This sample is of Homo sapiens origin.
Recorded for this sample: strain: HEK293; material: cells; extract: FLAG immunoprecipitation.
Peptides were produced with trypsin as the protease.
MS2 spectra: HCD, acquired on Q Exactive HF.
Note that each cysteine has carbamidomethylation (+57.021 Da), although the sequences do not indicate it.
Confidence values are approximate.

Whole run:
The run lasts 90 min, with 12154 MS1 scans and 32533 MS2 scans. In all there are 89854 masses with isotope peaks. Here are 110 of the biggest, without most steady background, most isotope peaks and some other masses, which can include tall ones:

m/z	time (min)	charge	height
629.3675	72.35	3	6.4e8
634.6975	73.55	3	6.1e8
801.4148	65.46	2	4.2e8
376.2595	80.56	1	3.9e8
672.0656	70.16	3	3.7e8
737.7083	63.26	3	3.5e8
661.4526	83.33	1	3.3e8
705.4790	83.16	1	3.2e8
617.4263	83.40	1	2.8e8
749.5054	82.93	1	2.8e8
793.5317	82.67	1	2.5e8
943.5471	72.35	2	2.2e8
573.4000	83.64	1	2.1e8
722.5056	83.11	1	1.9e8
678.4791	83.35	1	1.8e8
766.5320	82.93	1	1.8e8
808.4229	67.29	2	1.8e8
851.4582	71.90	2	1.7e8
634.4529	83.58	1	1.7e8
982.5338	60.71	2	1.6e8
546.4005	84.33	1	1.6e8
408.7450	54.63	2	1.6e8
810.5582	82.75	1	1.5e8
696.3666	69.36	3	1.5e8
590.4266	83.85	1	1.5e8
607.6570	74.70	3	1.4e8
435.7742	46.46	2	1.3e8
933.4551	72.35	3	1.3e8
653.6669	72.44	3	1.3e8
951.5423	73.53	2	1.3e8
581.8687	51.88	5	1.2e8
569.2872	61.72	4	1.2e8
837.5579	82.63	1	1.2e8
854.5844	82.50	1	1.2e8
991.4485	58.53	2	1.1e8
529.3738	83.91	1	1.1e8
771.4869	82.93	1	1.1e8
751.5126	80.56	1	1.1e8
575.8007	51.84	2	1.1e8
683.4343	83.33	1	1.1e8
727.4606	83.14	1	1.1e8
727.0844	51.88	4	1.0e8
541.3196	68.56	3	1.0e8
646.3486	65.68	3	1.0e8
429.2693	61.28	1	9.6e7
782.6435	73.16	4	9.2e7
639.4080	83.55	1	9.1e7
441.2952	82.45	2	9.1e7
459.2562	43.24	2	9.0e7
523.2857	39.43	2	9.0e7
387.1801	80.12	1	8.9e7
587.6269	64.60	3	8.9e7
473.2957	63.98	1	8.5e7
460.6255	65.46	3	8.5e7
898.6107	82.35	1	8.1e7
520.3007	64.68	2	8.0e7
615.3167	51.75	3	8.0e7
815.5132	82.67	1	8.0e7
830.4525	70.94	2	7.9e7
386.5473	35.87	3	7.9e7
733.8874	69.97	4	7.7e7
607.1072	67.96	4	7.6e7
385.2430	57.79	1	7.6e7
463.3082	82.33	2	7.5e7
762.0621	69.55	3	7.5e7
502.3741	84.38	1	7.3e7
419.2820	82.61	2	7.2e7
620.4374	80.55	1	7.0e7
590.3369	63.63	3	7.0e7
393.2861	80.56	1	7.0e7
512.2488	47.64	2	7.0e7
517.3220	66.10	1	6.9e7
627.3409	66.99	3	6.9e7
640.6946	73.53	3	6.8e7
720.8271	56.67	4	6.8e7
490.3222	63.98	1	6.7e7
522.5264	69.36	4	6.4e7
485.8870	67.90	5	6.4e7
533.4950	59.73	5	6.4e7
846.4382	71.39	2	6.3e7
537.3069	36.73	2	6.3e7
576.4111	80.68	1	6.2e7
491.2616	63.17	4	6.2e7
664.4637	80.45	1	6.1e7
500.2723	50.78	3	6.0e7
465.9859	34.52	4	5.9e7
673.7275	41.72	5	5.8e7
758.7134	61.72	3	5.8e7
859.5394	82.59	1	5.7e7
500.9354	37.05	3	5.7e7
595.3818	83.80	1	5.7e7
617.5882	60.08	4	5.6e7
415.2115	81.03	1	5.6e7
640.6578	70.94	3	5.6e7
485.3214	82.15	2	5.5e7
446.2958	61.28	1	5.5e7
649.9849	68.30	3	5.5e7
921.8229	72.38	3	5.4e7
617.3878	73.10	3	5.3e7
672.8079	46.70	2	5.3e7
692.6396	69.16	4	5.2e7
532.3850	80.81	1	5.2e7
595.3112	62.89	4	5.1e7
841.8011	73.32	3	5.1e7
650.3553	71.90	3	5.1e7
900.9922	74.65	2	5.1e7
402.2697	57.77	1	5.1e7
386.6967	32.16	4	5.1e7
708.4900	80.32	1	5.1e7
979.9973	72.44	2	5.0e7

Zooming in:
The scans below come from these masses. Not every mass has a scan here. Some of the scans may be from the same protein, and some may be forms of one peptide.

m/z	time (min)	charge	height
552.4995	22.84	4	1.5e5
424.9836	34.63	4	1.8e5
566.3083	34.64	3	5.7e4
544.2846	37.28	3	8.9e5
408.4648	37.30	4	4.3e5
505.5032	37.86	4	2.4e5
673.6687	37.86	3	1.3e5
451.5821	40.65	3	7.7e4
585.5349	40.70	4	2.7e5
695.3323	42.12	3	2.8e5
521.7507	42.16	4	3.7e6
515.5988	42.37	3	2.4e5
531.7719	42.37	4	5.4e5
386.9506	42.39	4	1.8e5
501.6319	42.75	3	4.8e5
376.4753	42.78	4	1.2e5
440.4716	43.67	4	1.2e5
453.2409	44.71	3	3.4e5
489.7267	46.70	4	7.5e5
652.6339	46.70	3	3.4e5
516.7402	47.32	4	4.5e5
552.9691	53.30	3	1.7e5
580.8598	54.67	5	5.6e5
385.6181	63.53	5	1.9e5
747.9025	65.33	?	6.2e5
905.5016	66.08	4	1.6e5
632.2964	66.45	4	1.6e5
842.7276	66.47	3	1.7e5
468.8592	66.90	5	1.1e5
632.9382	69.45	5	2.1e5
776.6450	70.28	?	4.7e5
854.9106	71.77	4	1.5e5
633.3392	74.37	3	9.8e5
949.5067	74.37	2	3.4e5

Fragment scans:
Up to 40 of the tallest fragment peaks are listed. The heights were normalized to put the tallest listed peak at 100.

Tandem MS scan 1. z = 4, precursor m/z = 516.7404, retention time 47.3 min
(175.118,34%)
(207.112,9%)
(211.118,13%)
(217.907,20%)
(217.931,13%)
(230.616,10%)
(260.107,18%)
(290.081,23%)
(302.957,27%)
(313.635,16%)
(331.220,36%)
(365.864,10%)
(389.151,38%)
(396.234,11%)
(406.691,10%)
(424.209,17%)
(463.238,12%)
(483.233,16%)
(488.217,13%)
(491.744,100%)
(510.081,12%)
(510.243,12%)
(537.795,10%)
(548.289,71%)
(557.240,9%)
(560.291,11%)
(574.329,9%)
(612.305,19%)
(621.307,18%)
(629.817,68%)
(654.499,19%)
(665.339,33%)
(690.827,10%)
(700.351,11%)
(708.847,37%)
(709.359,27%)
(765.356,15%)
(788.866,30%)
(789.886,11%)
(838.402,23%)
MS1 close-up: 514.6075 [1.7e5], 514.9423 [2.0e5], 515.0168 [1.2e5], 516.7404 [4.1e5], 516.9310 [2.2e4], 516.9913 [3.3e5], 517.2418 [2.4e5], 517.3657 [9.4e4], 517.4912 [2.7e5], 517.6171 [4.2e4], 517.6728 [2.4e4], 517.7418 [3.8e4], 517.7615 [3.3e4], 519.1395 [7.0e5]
Call: VCEVCSAYLGLHDNDRR, almost certain, 99%
Protein: Putative RNA-binding protein Luc7-like 2 (LUC7L2, Q9Y383) (or a close relative)
Identified fragments:
mz,ion
491.744,y8++
548.289,y9++
629.817,y10++
389.151,b3
708.847,y12++
331.220,y2
175.118,y1
665.339,y11++
788.866,y13++
838.402,y14++
290.081,int(CE)
621.307,y10-NH3++
260.107,b2
483.233,y8-NH3++
488.217,b4
463.238,y7++
700.351,y12-NH3++
560.291,y4
365.864,y9+++
406.691,y6++

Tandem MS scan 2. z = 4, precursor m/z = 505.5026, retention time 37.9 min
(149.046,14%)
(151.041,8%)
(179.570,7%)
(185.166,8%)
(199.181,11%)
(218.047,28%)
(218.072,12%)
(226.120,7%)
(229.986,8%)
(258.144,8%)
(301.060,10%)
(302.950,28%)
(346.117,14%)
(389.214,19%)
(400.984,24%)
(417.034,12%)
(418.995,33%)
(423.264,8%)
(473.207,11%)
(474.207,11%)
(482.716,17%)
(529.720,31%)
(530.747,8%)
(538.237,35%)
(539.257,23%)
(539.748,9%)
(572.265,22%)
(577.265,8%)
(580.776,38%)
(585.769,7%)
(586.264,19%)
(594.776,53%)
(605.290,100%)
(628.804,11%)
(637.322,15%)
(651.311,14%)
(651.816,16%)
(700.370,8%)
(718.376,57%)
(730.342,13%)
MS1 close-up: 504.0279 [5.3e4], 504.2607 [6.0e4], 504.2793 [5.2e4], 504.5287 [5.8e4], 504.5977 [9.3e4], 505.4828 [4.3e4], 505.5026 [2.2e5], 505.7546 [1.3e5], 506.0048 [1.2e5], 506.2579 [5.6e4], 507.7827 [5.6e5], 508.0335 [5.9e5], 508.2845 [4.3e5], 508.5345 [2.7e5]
Call: SNRDKECGQLLISENQK, almost certain, 99%
Protein: PHD finger protein 6 (PHF6, Q8IWS0)
Identified fragments:
mz,ion
605.290,y5
718.376,y6
594.776,b10++
538.237,b9++
529.720,b9-NH3++
389.214,y3
586.264,b10-NH3++
651.816,b11++ M+1
346.117,int(CGQ)
651.311,b11++
730.342,b6
474.207,b8++
473.207,b4
258.144,y2-NH3
700.370,y6-H2O
585.769,b10-H2O++

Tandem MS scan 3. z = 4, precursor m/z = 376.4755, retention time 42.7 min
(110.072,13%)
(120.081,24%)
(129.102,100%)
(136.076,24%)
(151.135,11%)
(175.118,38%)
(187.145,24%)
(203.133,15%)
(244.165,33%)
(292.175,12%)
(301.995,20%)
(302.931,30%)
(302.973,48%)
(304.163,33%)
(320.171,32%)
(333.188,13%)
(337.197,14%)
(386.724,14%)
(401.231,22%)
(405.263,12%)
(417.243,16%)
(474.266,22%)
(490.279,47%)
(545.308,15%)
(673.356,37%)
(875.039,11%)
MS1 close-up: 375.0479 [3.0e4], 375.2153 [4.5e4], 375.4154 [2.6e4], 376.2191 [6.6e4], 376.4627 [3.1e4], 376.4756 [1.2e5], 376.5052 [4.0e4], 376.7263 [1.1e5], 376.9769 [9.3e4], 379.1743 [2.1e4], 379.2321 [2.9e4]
Call: RYIGIVKQAGLER, almost certain, 99%
Protein: Heterogeneous nuclear ribonucleoprotein F (HNRNPF, P52597)
Identified fragments:
mz,ion
490.279,b4
175.118,y1
673.356,y6
304.163,y2
320.171,b2
136.076,imm. Y
401.231,y7++
474.266,y4
417.243,y3
545.308,y5
405.263,a3
292.175,a2

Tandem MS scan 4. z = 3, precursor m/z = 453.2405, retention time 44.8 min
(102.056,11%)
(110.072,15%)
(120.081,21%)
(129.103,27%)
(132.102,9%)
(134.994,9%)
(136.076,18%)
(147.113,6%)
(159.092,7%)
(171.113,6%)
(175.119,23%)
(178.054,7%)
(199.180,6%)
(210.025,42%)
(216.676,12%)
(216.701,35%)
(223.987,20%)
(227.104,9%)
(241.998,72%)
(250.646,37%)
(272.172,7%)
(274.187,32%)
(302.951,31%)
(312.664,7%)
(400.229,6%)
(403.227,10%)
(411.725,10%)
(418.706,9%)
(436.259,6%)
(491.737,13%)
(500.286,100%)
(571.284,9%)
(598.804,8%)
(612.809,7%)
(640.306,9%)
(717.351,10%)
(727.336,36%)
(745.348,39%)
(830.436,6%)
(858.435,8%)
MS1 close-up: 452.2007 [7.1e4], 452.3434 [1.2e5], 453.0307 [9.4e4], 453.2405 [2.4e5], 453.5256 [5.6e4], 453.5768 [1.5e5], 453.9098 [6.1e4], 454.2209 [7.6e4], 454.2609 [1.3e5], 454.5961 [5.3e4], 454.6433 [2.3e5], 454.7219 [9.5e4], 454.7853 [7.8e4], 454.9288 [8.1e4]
Call: DRVEASSLPEVR, almost certain, 99%
Protein: La-related protein 7 (LARP7, Q4G0J3)
Identified fragments:
mz,ion
500.286,y4
745.348,b7
250.646,y4++
727.336,b7-H2O
274.187,y2
175.119,y1
102.056,imm. E
717.351,a7
403.227,y3
571.284,b5
640.306,b6-H2O
227.104,int(PE)
858.435,b8
830.436,a8

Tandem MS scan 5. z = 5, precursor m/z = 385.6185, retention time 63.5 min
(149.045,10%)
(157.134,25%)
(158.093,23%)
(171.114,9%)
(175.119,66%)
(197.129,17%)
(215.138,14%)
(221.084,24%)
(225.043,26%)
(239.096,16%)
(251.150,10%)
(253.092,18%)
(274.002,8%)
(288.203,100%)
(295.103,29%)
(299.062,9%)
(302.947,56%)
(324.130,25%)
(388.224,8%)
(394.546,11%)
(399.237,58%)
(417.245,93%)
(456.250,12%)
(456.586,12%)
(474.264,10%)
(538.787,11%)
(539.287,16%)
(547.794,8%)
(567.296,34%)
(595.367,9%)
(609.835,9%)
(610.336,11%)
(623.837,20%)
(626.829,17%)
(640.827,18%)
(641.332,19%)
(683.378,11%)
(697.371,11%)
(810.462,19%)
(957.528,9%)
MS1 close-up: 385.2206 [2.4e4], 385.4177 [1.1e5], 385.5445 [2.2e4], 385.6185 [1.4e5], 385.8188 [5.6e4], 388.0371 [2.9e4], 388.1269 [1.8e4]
Call: LADHFGGKLHLGFIEIR with an M+1 precursor, highly likely, 90%
Protein: Putative RNA-binding protein Luc7-like 2 (LUC7L2, Q9Y383)
Identified fragments:
mz,ion
288.203,y2
417.245,y3
175.119,y1
399.237,y3-H2O
157.134,a2
324.130,int(ADH)
158.093,y1-NH3
623.837,b12++
253.092,int(DH)
539.287,b10++ M+1
697.371,b13++
538.787,b10++
251.150,int(LH)
171.114,int(LG)

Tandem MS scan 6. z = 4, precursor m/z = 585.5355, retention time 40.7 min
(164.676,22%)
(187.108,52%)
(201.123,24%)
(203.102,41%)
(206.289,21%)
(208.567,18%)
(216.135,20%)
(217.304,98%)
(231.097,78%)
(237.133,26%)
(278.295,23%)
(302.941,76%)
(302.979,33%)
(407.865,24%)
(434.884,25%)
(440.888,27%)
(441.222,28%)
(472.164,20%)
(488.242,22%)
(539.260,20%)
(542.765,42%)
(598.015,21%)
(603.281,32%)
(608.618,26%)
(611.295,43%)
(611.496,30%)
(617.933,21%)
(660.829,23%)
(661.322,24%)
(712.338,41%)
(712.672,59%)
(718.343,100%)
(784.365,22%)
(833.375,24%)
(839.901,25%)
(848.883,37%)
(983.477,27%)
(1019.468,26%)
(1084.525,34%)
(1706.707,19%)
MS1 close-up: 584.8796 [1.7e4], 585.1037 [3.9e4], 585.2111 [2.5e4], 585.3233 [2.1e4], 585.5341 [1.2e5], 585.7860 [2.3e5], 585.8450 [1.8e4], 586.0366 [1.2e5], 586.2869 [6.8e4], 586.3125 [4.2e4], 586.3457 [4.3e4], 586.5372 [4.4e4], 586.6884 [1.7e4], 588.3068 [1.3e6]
Call: SVTEVKEMDVHTGSNSEKFSK, highly likely, 90%
Protein: RE1-silencing transcription factor (REST, Q13127)
Identified fragments:
mz,ion
718.343,y13++
187.108,b2
611.295,y11++
542.765,y10++
1084.525,y10
441.222,y12+++ M+1
983.477,y9
440.888,y12+++
1019.468,b9
608.618,y16+++
407.865,y11+++
660.829,y12++
216.135,y2-H2O

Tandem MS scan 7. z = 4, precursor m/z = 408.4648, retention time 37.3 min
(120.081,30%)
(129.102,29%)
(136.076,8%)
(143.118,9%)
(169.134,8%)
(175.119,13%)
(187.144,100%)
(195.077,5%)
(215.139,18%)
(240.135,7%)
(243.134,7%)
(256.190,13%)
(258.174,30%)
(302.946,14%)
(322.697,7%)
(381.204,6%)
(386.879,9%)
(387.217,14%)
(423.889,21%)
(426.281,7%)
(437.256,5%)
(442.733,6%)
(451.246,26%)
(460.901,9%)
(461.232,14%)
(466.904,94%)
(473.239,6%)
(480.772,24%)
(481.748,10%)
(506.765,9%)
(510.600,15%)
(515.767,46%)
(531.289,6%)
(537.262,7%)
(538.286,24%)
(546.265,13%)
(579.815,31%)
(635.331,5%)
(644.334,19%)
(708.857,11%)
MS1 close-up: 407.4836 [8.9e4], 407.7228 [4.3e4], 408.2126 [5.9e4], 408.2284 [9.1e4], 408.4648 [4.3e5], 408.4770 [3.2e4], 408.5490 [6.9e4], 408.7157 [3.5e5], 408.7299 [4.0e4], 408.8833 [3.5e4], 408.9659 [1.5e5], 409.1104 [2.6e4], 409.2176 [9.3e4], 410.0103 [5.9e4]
Call: TLEEKEQEEARLR, almost certain, 99%
Protein: Probable ATP-dependent RNA helicase DDX23 (DDX23, Q9BUQ8)
Identified fragments:
mz,ion
187.144,a2
515.767,y8++
579.815,y9++
258.174,y4++
451.246,y7++
644.334,y10++
215.139,b2
510.600,y12+++
387.217,y6++
175.119,y1
708.857,y11++
386.879,y9+++
506.765,y8-H2O++
243.134,int(LE)
322.697,y5++
442.733,y7-NH3++
635.331,y10-H2O++

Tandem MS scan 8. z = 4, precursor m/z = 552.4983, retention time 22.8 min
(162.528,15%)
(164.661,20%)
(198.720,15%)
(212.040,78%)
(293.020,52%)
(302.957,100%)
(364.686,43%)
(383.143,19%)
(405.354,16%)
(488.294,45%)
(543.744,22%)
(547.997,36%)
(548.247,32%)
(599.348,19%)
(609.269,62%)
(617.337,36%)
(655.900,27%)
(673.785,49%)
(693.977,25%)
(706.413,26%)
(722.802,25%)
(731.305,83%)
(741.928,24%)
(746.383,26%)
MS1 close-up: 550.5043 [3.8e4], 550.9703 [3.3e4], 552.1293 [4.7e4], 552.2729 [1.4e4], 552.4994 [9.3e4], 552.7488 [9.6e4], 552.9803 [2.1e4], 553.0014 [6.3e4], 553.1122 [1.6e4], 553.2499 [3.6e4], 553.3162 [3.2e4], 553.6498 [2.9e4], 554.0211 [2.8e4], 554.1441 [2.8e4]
Call: ERMERETNGNEDEEGRQK, highly likely, 90%
Protein: Probable ATP-dependent RNA helicase DDX23 (DDX23, Q9BUQ8)
Identified fragments:
mz,ion
731.305,b12++
609.269,b10++
673.785,b11++
488.294,y4
364.686,y6-H2O++
617.337,y5
547.997,p-H2O++++
548.247,p-NH3++++
746.383,y6

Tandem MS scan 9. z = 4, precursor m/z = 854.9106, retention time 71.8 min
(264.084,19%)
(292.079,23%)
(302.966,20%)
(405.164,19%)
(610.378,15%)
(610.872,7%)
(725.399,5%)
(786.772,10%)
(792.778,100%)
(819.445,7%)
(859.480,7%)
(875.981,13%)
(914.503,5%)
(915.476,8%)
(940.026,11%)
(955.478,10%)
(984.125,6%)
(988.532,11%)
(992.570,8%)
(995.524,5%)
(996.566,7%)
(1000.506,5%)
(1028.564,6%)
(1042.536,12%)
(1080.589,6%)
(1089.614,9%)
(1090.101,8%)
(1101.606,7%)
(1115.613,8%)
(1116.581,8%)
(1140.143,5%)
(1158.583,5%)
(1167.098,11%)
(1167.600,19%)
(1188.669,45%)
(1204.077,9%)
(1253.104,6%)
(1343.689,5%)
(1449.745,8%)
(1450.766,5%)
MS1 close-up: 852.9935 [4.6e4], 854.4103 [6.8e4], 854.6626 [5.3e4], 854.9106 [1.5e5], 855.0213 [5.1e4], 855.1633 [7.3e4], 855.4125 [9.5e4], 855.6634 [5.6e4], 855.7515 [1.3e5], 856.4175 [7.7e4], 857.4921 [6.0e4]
Call: CMLFSSALVSSHSDNESLGGFSIEDVQKEIK with an M+2 precursor, highly likely, 85% / another sequence or form, less likely, 15%
Protein: PHD finger protein 6 (PHF6, Q8IWS0)
Identified fragments:
mz,ion
1188.669,y10
292.079,b2
405.164,b3
264.084,a2
988.532,y8
1449.745,y13
859.480,y7
1101.606,y9
1253.104,y23++

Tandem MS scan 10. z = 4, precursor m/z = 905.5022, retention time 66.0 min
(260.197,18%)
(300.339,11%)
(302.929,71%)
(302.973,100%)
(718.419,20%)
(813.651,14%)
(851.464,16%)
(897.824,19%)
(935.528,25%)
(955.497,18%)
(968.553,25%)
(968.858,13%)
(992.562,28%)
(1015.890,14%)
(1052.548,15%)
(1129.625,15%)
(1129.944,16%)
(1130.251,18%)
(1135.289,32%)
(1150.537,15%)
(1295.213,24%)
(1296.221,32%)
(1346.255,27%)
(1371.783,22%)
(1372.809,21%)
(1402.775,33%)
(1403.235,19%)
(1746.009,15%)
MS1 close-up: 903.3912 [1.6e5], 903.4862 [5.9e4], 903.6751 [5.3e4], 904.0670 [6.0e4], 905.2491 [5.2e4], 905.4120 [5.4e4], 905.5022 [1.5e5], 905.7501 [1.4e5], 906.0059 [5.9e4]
Call: TITGNSAAVITPFKLTTEATQTPVSNKKPVFDLK with an M+1 precursor, about even, 60% / another sequence or form, about even, 40%
Protein: Nucleolar and spindle-associated protein 1 (NUSAP1, Q9BXS6), if the peptide is right
Identified fragments:
mz,ion
1135.289,y32+++
1295.213,y23++
1371.783,y12
718.419,y6
260.197,y2
851.464,y15++
1052.548,y19++

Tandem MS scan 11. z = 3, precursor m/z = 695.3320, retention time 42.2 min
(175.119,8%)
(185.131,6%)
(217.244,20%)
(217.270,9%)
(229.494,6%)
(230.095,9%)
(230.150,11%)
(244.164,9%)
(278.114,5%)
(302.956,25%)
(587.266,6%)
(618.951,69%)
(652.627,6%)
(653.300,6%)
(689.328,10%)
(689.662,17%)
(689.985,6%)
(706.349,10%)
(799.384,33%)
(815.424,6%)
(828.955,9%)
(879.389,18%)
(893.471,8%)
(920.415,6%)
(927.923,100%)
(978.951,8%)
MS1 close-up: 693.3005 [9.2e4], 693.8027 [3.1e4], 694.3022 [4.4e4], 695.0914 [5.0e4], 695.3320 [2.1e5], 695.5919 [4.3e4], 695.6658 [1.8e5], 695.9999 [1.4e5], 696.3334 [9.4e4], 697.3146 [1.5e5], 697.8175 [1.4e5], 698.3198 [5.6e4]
Call: KTPCGEGSKTWDRFQMR, highly likely, 90%
Protein: Small ribosomal subunit protein uS10 (RPS20, P60866)
Identified fragments:
mz,ion
927.923,y15++
618.951,y15+++
799.384,y13++
879.389,y14++
689.662,p-NH3+++
230.150,b2
706.349,y11++
689.328,p-H2O+++
175.119,y1

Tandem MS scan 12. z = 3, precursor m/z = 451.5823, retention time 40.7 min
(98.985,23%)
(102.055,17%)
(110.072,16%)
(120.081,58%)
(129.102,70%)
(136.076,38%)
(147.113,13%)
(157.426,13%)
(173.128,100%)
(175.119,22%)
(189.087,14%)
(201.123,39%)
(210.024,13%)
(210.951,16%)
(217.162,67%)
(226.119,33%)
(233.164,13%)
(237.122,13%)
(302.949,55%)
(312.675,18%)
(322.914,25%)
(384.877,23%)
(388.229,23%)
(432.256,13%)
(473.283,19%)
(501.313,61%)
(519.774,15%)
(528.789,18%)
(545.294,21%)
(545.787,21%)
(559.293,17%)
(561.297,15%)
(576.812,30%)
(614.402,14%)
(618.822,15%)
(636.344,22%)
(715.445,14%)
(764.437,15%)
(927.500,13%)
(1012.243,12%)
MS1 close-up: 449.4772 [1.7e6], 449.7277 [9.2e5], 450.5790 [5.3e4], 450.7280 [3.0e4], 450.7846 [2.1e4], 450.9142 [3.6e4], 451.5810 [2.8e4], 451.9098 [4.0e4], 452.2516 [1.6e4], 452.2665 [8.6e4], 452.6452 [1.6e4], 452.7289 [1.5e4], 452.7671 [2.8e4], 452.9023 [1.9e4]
Call: TVPQYKYAAGVR, almost certain, 99%
Protein: Polyadenylate-binding protein 1 (PABPC1, P11940)
Identified fragments:
mz,ion
173.128,a2
201.123,b2
136.076,imm. Y
576.812,y10++
384.877,y10+++
175.119,y1
636.344,y6
473.283,y5
519.774,y9-NH3++
764.437,y7
927.500,y8

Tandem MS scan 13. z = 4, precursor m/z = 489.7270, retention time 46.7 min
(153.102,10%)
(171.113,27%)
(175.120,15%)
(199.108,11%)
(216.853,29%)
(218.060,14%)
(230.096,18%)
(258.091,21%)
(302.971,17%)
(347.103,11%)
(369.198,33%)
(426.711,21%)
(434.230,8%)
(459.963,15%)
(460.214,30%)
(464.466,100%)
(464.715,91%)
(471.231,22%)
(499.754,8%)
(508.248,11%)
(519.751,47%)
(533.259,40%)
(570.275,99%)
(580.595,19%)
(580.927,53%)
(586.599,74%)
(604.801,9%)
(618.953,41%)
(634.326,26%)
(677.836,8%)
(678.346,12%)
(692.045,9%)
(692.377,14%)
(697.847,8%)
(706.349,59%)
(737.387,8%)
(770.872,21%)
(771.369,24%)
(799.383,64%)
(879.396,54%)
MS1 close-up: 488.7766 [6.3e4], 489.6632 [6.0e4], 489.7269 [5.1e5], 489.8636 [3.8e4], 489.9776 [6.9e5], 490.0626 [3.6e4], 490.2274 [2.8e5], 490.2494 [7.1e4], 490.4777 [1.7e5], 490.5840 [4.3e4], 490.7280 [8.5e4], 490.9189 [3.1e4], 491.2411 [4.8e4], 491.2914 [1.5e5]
Relative to scan 11, this peptide measures about 128.10 Da lighter. Recurring here: scan 11's y1, y11++, y13++, y14++ and y15+++.
Call: TPCGEGSKTWDRFQMR, almost certain, 99%
Protein: Small ribosomal subunit protein uS10 (RPS20, P60866)
Identified fragments:
mz,ion
464.466,y15++++
570.275,y8++
464.715,y15++++ M+1
586.599,y14+++
799.383,y13++
706.349,y11++
879.396,y14++
519.751,y7++
618.953,y15+++
533.259,y13+++
369.198,y5++
171.113,a2
634.326,y9++
771.369,y12++ M+1
471.231,y11+++
426.711,y6++
258.091,int(PC)
770.872,y12++
230.096,int(PC-CO)
175.120,y1
218.060,int(CG)
347.103,int(CGE)
199.108,b2
737.387,y5
697.847,y11-NH3++
677.836,y10++

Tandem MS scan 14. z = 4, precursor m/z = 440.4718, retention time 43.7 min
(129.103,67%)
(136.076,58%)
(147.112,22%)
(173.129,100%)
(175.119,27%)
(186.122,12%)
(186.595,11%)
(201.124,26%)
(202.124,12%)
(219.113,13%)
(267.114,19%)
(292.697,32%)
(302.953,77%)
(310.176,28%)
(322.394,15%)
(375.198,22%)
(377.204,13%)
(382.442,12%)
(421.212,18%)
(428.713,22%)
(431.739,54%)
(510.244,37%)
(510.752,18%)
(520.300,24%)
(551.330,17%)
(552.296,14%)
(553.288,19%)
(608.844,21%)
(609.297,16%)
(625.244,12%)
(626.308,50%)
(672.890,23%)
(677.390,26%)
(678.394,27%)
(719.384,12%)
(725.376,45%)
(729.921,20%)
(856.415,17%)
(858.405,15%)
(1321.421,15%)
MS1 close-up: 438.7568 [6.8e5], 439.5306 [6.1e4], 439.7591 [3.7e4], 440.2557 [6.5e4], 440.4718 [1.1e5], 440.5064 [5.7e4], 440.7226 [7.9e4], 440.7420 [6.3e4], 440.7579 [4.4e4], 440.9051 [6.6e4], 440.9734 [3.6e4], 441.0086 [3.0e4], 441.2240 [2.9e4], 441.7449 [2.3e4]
Call: EKPSQGIYMVYCRK, highly likely, 90%
Protein: PHD finger protein 6 (PHF6, Q8IWS0)
Identified fragments:
mz,ion
129.103,y1-H2O
136.076,imm. Y
626.308,y4
725.376,y5
510.244,y7++
428.713,y6++
147.112,y1
856.415,y6
609.297,b6-H2O

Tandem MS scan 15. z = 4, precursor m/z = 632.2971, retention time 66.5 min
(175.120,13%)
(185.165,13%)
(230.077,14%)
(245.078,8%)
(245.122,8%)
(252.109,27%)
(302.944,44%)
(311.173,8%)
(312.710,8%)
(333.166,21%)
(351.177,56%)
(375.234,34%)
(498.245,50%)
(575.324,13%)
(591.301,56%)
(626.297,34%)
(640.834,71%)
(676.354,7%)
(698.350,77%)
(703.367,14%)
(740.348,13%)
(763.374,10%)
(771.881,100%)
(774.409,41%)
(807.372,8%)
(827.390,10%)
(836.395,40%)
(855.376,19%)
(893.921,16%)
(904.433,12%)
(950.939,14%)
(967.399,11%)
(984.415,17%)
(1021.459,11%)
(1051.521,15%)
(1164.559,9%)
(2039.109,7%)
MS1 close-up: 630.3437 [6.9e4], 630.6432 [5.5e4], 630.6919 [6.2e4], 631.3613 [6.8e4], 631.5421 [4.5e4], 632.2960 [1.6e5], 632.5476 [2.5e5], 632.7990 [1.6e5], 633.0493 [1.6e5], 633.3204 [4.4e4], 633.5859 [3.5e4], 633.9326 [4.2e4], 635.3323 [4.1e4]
Call: HNVFQNDEFDVFSRDSVDLSR, almost certain, 99%
Protein: Activating signal cointegrator 1 complex subunit 2 (ASCC2, Q9H1I8)
Identified fragments:
mz,ion
771.881,y13++
698.350,y12++
640.834,y11++
591.301,y10++
351.177,b3
498.245,b4
836.395,y14++
626.297,b5
375.234,y3
252.109,b2
333.166,b3-H2O
855.376,b7
984.415,b8
893.921,y15++
950.939,y16++
230.077,int(ND)
740.348,b6
175.120,y1
967.399,b8-NH3
763.374,y13-NH3++
827.390,y14-H2O++
1164.559,y10-NH3
245.078,int(DE)
245.122,y2-NH3
676.354,y6

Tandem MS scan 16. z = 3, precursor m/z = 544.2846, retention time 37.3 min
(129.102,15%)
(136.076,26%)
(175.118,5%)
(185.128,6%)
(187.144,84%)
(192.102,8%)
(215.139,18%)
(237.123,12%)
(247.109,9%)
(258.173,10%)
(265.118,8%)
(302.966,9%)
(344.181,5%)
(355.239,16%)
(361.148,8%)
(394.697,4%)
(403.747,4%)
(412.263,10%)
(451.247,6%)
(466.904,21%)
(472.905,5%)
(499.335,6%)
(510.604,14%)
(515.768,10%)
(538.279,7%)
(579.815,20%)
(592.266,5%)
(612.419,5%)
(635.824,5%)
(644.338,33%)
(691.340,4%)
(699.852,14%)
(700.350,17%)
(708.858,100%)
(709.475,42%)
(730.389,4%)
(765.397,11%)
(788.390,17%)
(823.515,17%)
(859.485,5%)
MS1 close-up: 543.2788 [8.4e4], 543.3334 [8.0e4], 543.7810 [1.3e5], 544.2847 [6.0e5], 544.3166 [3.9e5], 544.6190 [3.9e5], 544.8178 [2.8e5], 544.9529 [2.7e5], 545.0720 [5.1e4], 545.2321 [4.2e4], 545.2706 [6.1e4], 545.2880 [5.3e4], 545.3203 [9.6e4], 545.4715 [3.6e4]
Same neutral mass as scan 7, at another charge and at about the same time. The peaks in common include scan 7's y1, y4++, y7++, y8++, y9++, y10++, y11++ and y12+++.
Call: TLEEKEQEEARLR, almost certain, 99%
Protein: Probable ATP-dependent RNA helicase DDX23 (DDX23, Q9BUQ8)
Identified fragments:
mz,ion
708.858,y11++
187.144,a2
644.338,y10++
579.815,y9++
215.139,b2
700.350,y11-NH3++
699.852,y11-H2O++
510.604,y12+++
765.397,y12++
515.768,y8++
258.173,y4++
538.279,p-H2O+++
451.247,y7++
344.181,b3
175.118,y1
472.905,y11+++
635.824,y10-NH3++

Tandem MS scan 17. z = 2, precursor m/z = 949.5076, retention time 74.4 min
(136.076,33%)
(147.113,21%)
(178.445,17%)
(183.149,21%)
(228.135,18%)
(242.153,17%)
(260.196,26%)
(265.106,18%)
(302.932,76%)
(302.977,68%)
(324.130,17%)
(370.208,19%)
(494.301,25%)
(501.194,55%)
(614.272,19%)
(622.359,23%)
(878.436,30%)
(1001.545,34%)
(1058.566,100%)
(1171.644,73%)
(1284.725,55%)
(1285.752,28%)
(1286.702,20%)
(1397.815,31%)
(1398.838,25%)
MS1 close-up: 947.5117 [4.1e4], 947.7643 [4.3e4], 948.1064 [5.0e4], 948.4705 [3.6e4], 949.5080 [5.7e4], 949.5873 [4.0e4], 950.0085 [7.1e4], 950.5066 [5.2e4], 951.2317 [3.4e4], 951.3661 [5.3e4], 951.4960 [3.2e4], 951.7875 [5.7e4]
Call: DEQGALLLGHELQSFLK, almost certain, 99%
Protein: HMG domain-containing protein 4 (HMGXB4, Q9UGU5)
Identified fragments:
mz,ion
1058.566,y9
1171.644,y10
1284.725,y11
501.194,b5
1001.545,y8
1397.815,y12
260.196,y2
494.301,y4
622.359,y5
147.113,y1
370.208,int(QGAL)
614.272,b6
324.130,int(GHE)

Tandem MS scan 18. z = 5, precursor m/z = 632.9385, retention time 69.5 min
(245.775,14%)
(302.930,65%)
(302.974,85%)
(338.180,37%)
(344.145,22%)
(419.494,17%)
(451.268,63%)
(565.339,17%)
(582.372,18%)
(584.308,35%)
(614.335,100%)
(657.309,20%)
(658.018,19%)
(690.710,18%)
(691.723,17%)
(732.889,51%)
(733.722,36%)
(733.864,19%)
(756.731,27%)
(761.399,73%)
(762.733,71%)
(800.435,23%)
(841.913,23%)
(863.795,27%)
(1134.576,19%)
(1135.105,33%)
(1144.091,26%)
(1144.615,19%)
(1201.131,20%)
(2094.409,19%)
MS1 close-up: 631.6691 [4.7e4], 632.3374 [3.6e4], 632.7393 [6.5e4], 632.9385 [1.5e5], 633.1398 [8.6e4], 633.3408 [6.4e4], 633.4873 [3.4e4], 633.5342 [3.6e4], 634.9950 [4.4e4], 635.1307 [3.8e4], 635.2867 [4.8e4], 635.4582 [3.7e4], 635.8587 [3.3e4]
Call: DVEVKPADRHNLLRPETVESLFYLYR with an M+1 precursor, highly likely, 85% / another sequence or form, less likely, 15%
Protein: Endoplasmic reticulum mannosyl-oligosaccharide 1,2-alpha-mannosidase (MAN1B1, Q9UKM7)
Identified fragments:
mz,ion
614.335,y4
761.399,y5
762.733,b20+++
451.268,y3
338.180,y2
733.722,b19+++
863.795,y21+++
800.435,b21+++
344.145,b3
1144.615,y18-H2O++
1134.576,b20-H2O++
690.710,b18+++

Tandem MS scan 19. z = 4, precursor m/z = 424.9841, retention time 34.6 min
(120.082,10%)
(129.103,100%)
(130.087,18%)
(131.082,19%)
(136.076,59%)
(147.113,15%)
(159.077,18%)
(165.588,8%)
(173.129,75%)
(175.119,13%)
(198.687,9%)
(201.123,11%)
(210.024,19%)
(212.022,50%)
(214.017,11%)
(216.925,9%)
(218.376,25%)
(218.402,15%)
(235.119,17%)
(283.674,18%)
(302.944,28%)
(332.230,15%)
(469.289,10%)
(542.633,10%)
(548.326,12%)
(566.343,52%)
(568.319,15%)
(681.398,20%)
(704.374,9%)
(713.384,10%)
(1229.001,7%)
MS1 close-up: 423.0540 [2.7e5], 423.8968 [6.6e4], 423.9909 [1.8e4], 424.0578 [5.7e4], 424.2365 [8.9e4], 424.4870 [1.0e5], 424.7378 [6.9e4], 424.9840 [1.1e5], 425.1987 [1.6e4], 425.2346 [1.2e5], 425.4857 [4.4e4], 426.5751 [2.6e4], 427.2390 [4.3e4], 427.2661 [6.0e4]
Call: ASLSRPLNYEPHKGK, almost certain, 99%
Protein: Nucleolar and spindle-associated protein 1 (NUSAP1, Q9BXS6)
Identified fragments:
mz,ion
129.103,y1-H2O
136.076,imm. Y
566.343,y5
131.082,a2
283.674,y5++
130.087,y1-NH3
159.077,b2
332.230,y3
147.113,y1
469.289,y4
713.384,y12++
542.633,y14+++
704.374,y12-H2O++

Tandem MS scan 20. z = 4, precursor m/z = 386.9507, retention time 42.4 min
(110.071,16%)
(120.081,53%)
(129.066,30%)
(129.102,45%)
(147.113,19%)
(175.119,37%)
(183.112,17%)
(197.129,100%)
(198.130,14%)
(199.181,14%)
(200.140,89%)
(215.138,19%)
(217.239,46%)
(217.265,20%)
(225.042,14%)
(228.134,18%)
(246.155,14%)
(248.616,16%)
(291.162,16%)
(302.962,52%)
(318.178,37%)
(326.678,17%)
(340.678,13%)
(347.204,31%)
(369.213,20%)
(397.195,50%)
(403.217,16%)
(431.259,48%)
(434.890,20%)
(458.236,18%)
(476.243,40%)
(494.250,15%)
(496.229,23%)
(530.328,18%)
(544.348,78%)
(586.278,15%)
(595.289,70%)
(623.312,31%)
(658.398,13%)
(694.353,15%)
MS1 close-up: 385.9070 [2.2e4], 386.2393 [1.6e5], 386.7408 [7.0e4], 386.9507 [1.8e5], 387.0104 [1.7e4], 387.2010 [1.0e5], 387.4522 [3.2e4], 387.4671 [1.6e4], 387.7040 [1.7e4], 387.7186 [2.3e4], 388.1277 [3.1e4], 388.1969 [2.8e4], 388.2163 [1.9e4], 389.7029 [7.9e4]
Call: EILSDRHAFETAR, almost certain, 99%
Protein: Serine/threonine-protein phosphatase 1 regulatory subunit 10 (PPP1R10, Q96QC0)
Identified fragments:
mz,ion
595.289,y10++
120.081,imm. F
397.195,y10+++
476.243,y4
175.119,y1
347.204,y3
623.312,y5
496.229,int(SDRH)
434.890,y11+++
215.138,a2
458.236,y4-H2O
110.071,imm. H
694.353,y6
586.278,y10-H2O++
246.155,y2

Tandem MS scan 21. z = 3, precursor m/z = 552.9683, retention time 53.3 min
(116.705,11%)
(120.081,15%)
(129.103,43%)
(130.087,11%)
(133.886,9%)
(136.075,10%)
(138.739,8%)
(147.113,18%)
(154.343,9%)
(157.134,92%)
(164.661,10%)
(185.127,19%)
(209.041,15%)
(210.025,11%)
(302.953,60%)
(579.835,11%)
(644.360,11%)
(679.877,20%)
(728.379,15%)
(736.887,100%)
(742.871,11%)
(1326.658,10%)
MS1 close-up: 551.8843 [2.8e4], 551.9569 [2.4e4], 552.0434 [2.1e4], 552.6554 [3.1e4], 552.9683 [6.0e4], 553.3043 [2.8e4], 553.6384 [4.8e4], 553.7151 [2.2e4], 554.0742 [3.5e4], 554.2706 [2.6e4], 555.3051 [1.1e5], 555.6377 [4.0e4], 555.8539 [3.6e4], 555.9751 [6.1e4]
Call: AINAENERIGELSLK, highly likely, 90%
Protein: Cytoplasmic dynein 2 intermediate chain 1 (DYNC2I1, Q8WVS4)
Identified fragments:
mz,ion
736.887,y13++
157.134,a2
129.103,y1-H2O
679.877,y12++
185.127,b2
147.113,y1
728.379,y13-NH3++
644.360,y11++
130.087,y1-NH3
579.835,y10++

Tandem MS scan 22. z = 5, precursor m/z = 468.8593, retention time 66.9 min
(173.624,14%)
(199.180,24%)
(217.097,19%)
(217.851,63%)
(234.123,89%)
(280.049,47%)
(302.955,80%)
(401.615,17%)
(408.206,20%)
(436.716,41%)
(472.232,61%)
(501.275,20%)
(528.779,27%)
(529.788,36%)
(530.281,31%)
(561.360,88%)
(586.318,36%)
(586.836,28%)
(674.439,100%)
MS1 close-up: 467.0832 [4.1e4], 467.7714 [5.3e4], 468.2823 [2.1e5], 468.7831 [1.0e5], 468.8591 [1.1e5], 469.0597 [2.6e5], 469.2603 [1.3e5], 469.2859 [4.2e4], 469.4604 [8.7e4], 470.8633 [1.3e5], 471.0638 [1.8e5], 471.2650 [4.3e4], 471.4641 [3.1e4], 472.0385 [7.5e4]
Call: KSARDEQGALLLGHELQSFLK, highly likely, 90%
Protein: HMG domain-containing protein 4 (HMGXB4, Q9UGU5)
Identified fragments:
mz,ion
472.232,b9++
436.716,b8++
529.788,y9++
528.779,b10++
501.275,y8++
408.206,b7++

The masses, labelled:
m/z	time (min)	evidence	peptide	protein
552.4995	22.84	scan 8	ERMERETNGNEDEEGRQK	DDX23
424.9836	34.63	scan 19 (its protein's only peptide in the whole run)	ASLSRPLNYEPHKGK	NUSAP1 (rests on one peptide)
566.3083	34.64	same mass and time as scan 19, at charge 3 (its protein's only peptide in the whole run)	ASLSRPLNYEPHKGK	NUSAP1 (rests on one peptide)
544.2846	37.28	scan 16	TLEEKEQEEARLR	DDX23
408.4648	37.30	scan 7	TLEEKEQEEARLR	DDX23
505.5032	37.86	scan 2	SNRDKECGQLLISENQK	PHF6
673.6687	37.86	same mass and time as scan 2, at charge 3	SNRDKECGQLLISENQK	PHF6
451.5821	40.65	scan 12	TVPQYKYAAGVR	PABPC1
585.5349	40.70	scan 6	SVTEVKEMDVHTGSNSEKFSK	REST
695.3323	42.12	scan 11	KTPCGEGSKTWDRFQMR	RPS20
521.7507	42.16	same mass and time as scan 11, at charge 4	KTPCGEGSKTWDRFQMR	RPS20
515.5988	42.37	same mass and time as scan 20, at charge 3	EILSDRHAFETAR	PPP1R10
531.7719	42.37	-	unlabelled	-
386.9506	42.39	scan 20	EILSDRHAFETAR	PPP1R10
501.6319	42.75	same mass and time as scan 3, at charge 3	RYIGIVKQAGLER	HNRNPF
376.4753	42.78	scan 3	RYIGIVKQAGLER	HNRNPF
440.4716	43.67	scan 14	EKPSQGIYMVYCRK	PHF6
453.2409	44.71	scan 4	DRVEASSLPEVR	LARP7
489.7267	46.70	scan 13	TPCGEGSKTWDRFQMR	RPS20
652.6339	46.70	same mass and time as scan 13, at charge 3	TPCGEGSKTWDRFQMR	RPS20
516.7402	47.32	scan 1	VCEVCSAYLGLHDNDRR	LUC7L2 (or a close relative)
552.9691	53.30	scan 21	AINAENERIGELSLK	DYNC2I1
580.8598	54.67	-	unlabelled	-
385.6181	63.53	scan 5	LADHFGGKLHLGFIEIR with an M+1 precursor	LUC7L2
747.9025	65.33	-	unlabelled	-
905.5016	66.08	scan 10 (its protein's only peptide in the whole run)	TITGNSAAVITPFKLTTEATQTPVSNKKPVFDLK with an M+1 precursor (uncertain)	NUSAP1, if the peptide is right (rests on one peptide)
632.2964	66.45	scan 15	HNVFQNDEFDVFSRDSVDLSR	ASCC2
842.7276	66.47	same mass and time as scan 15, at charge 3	HNVFQNDEFDVFSRDSVDLSR	ASCC2
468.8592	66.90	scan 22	KSARDEQGALLLGHELQSFLK	HMGXB4
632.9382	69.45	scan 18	DVEVKPADRHNLLRPETVESLFYLYR with an M+1 precursor	MAN1B1
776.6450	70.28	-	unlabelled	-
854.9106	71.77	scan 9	CMLFSSALVSSHSDNESLGGFSIEDVQKEIK with an M+2 precursor	PHF6
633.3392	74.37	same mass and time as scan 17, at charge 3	DEQGALLLGHELQSFLK	HMGXB4
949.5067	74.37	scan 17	DEQGALLLGHELQSFLK	HMGXB4

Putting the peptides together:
- Scans 1 and 5: 2 peptides of Putative RNA-binding protein Luc7-like 2 (LUC7L2, Q9Y383). These scans cover residues 189-222 of its 392 residues. 1 of the peptides could also come from a close relative.
- Scans 2, 9 and 14: 3 peptides of PHD finger protein 6 (PHF6, Q8IWS0). These scans cover residues 22-38, 45-75 and 117-130 of its 365 residues.
- Scans 7, 8 and 16: 2 peptides of Probable ATP-dependent RNA helicase DDX23 (DDX23, Q9BUQ8). These scans cover residues 219-236 and 329-341 of its 820 residues.
- Scans 11 and 13: 2 peptides of Small ribosomal subunit protein uS10 (RPS20, P60866). These scans cover residues 67-83 of its 119 residues.
- Scans 17 and 22: 2 peptides of HMG domain-containing protein 4 (HMGXB4, Q9UGU5). These scans cover residues 226-246 of its 601 residues.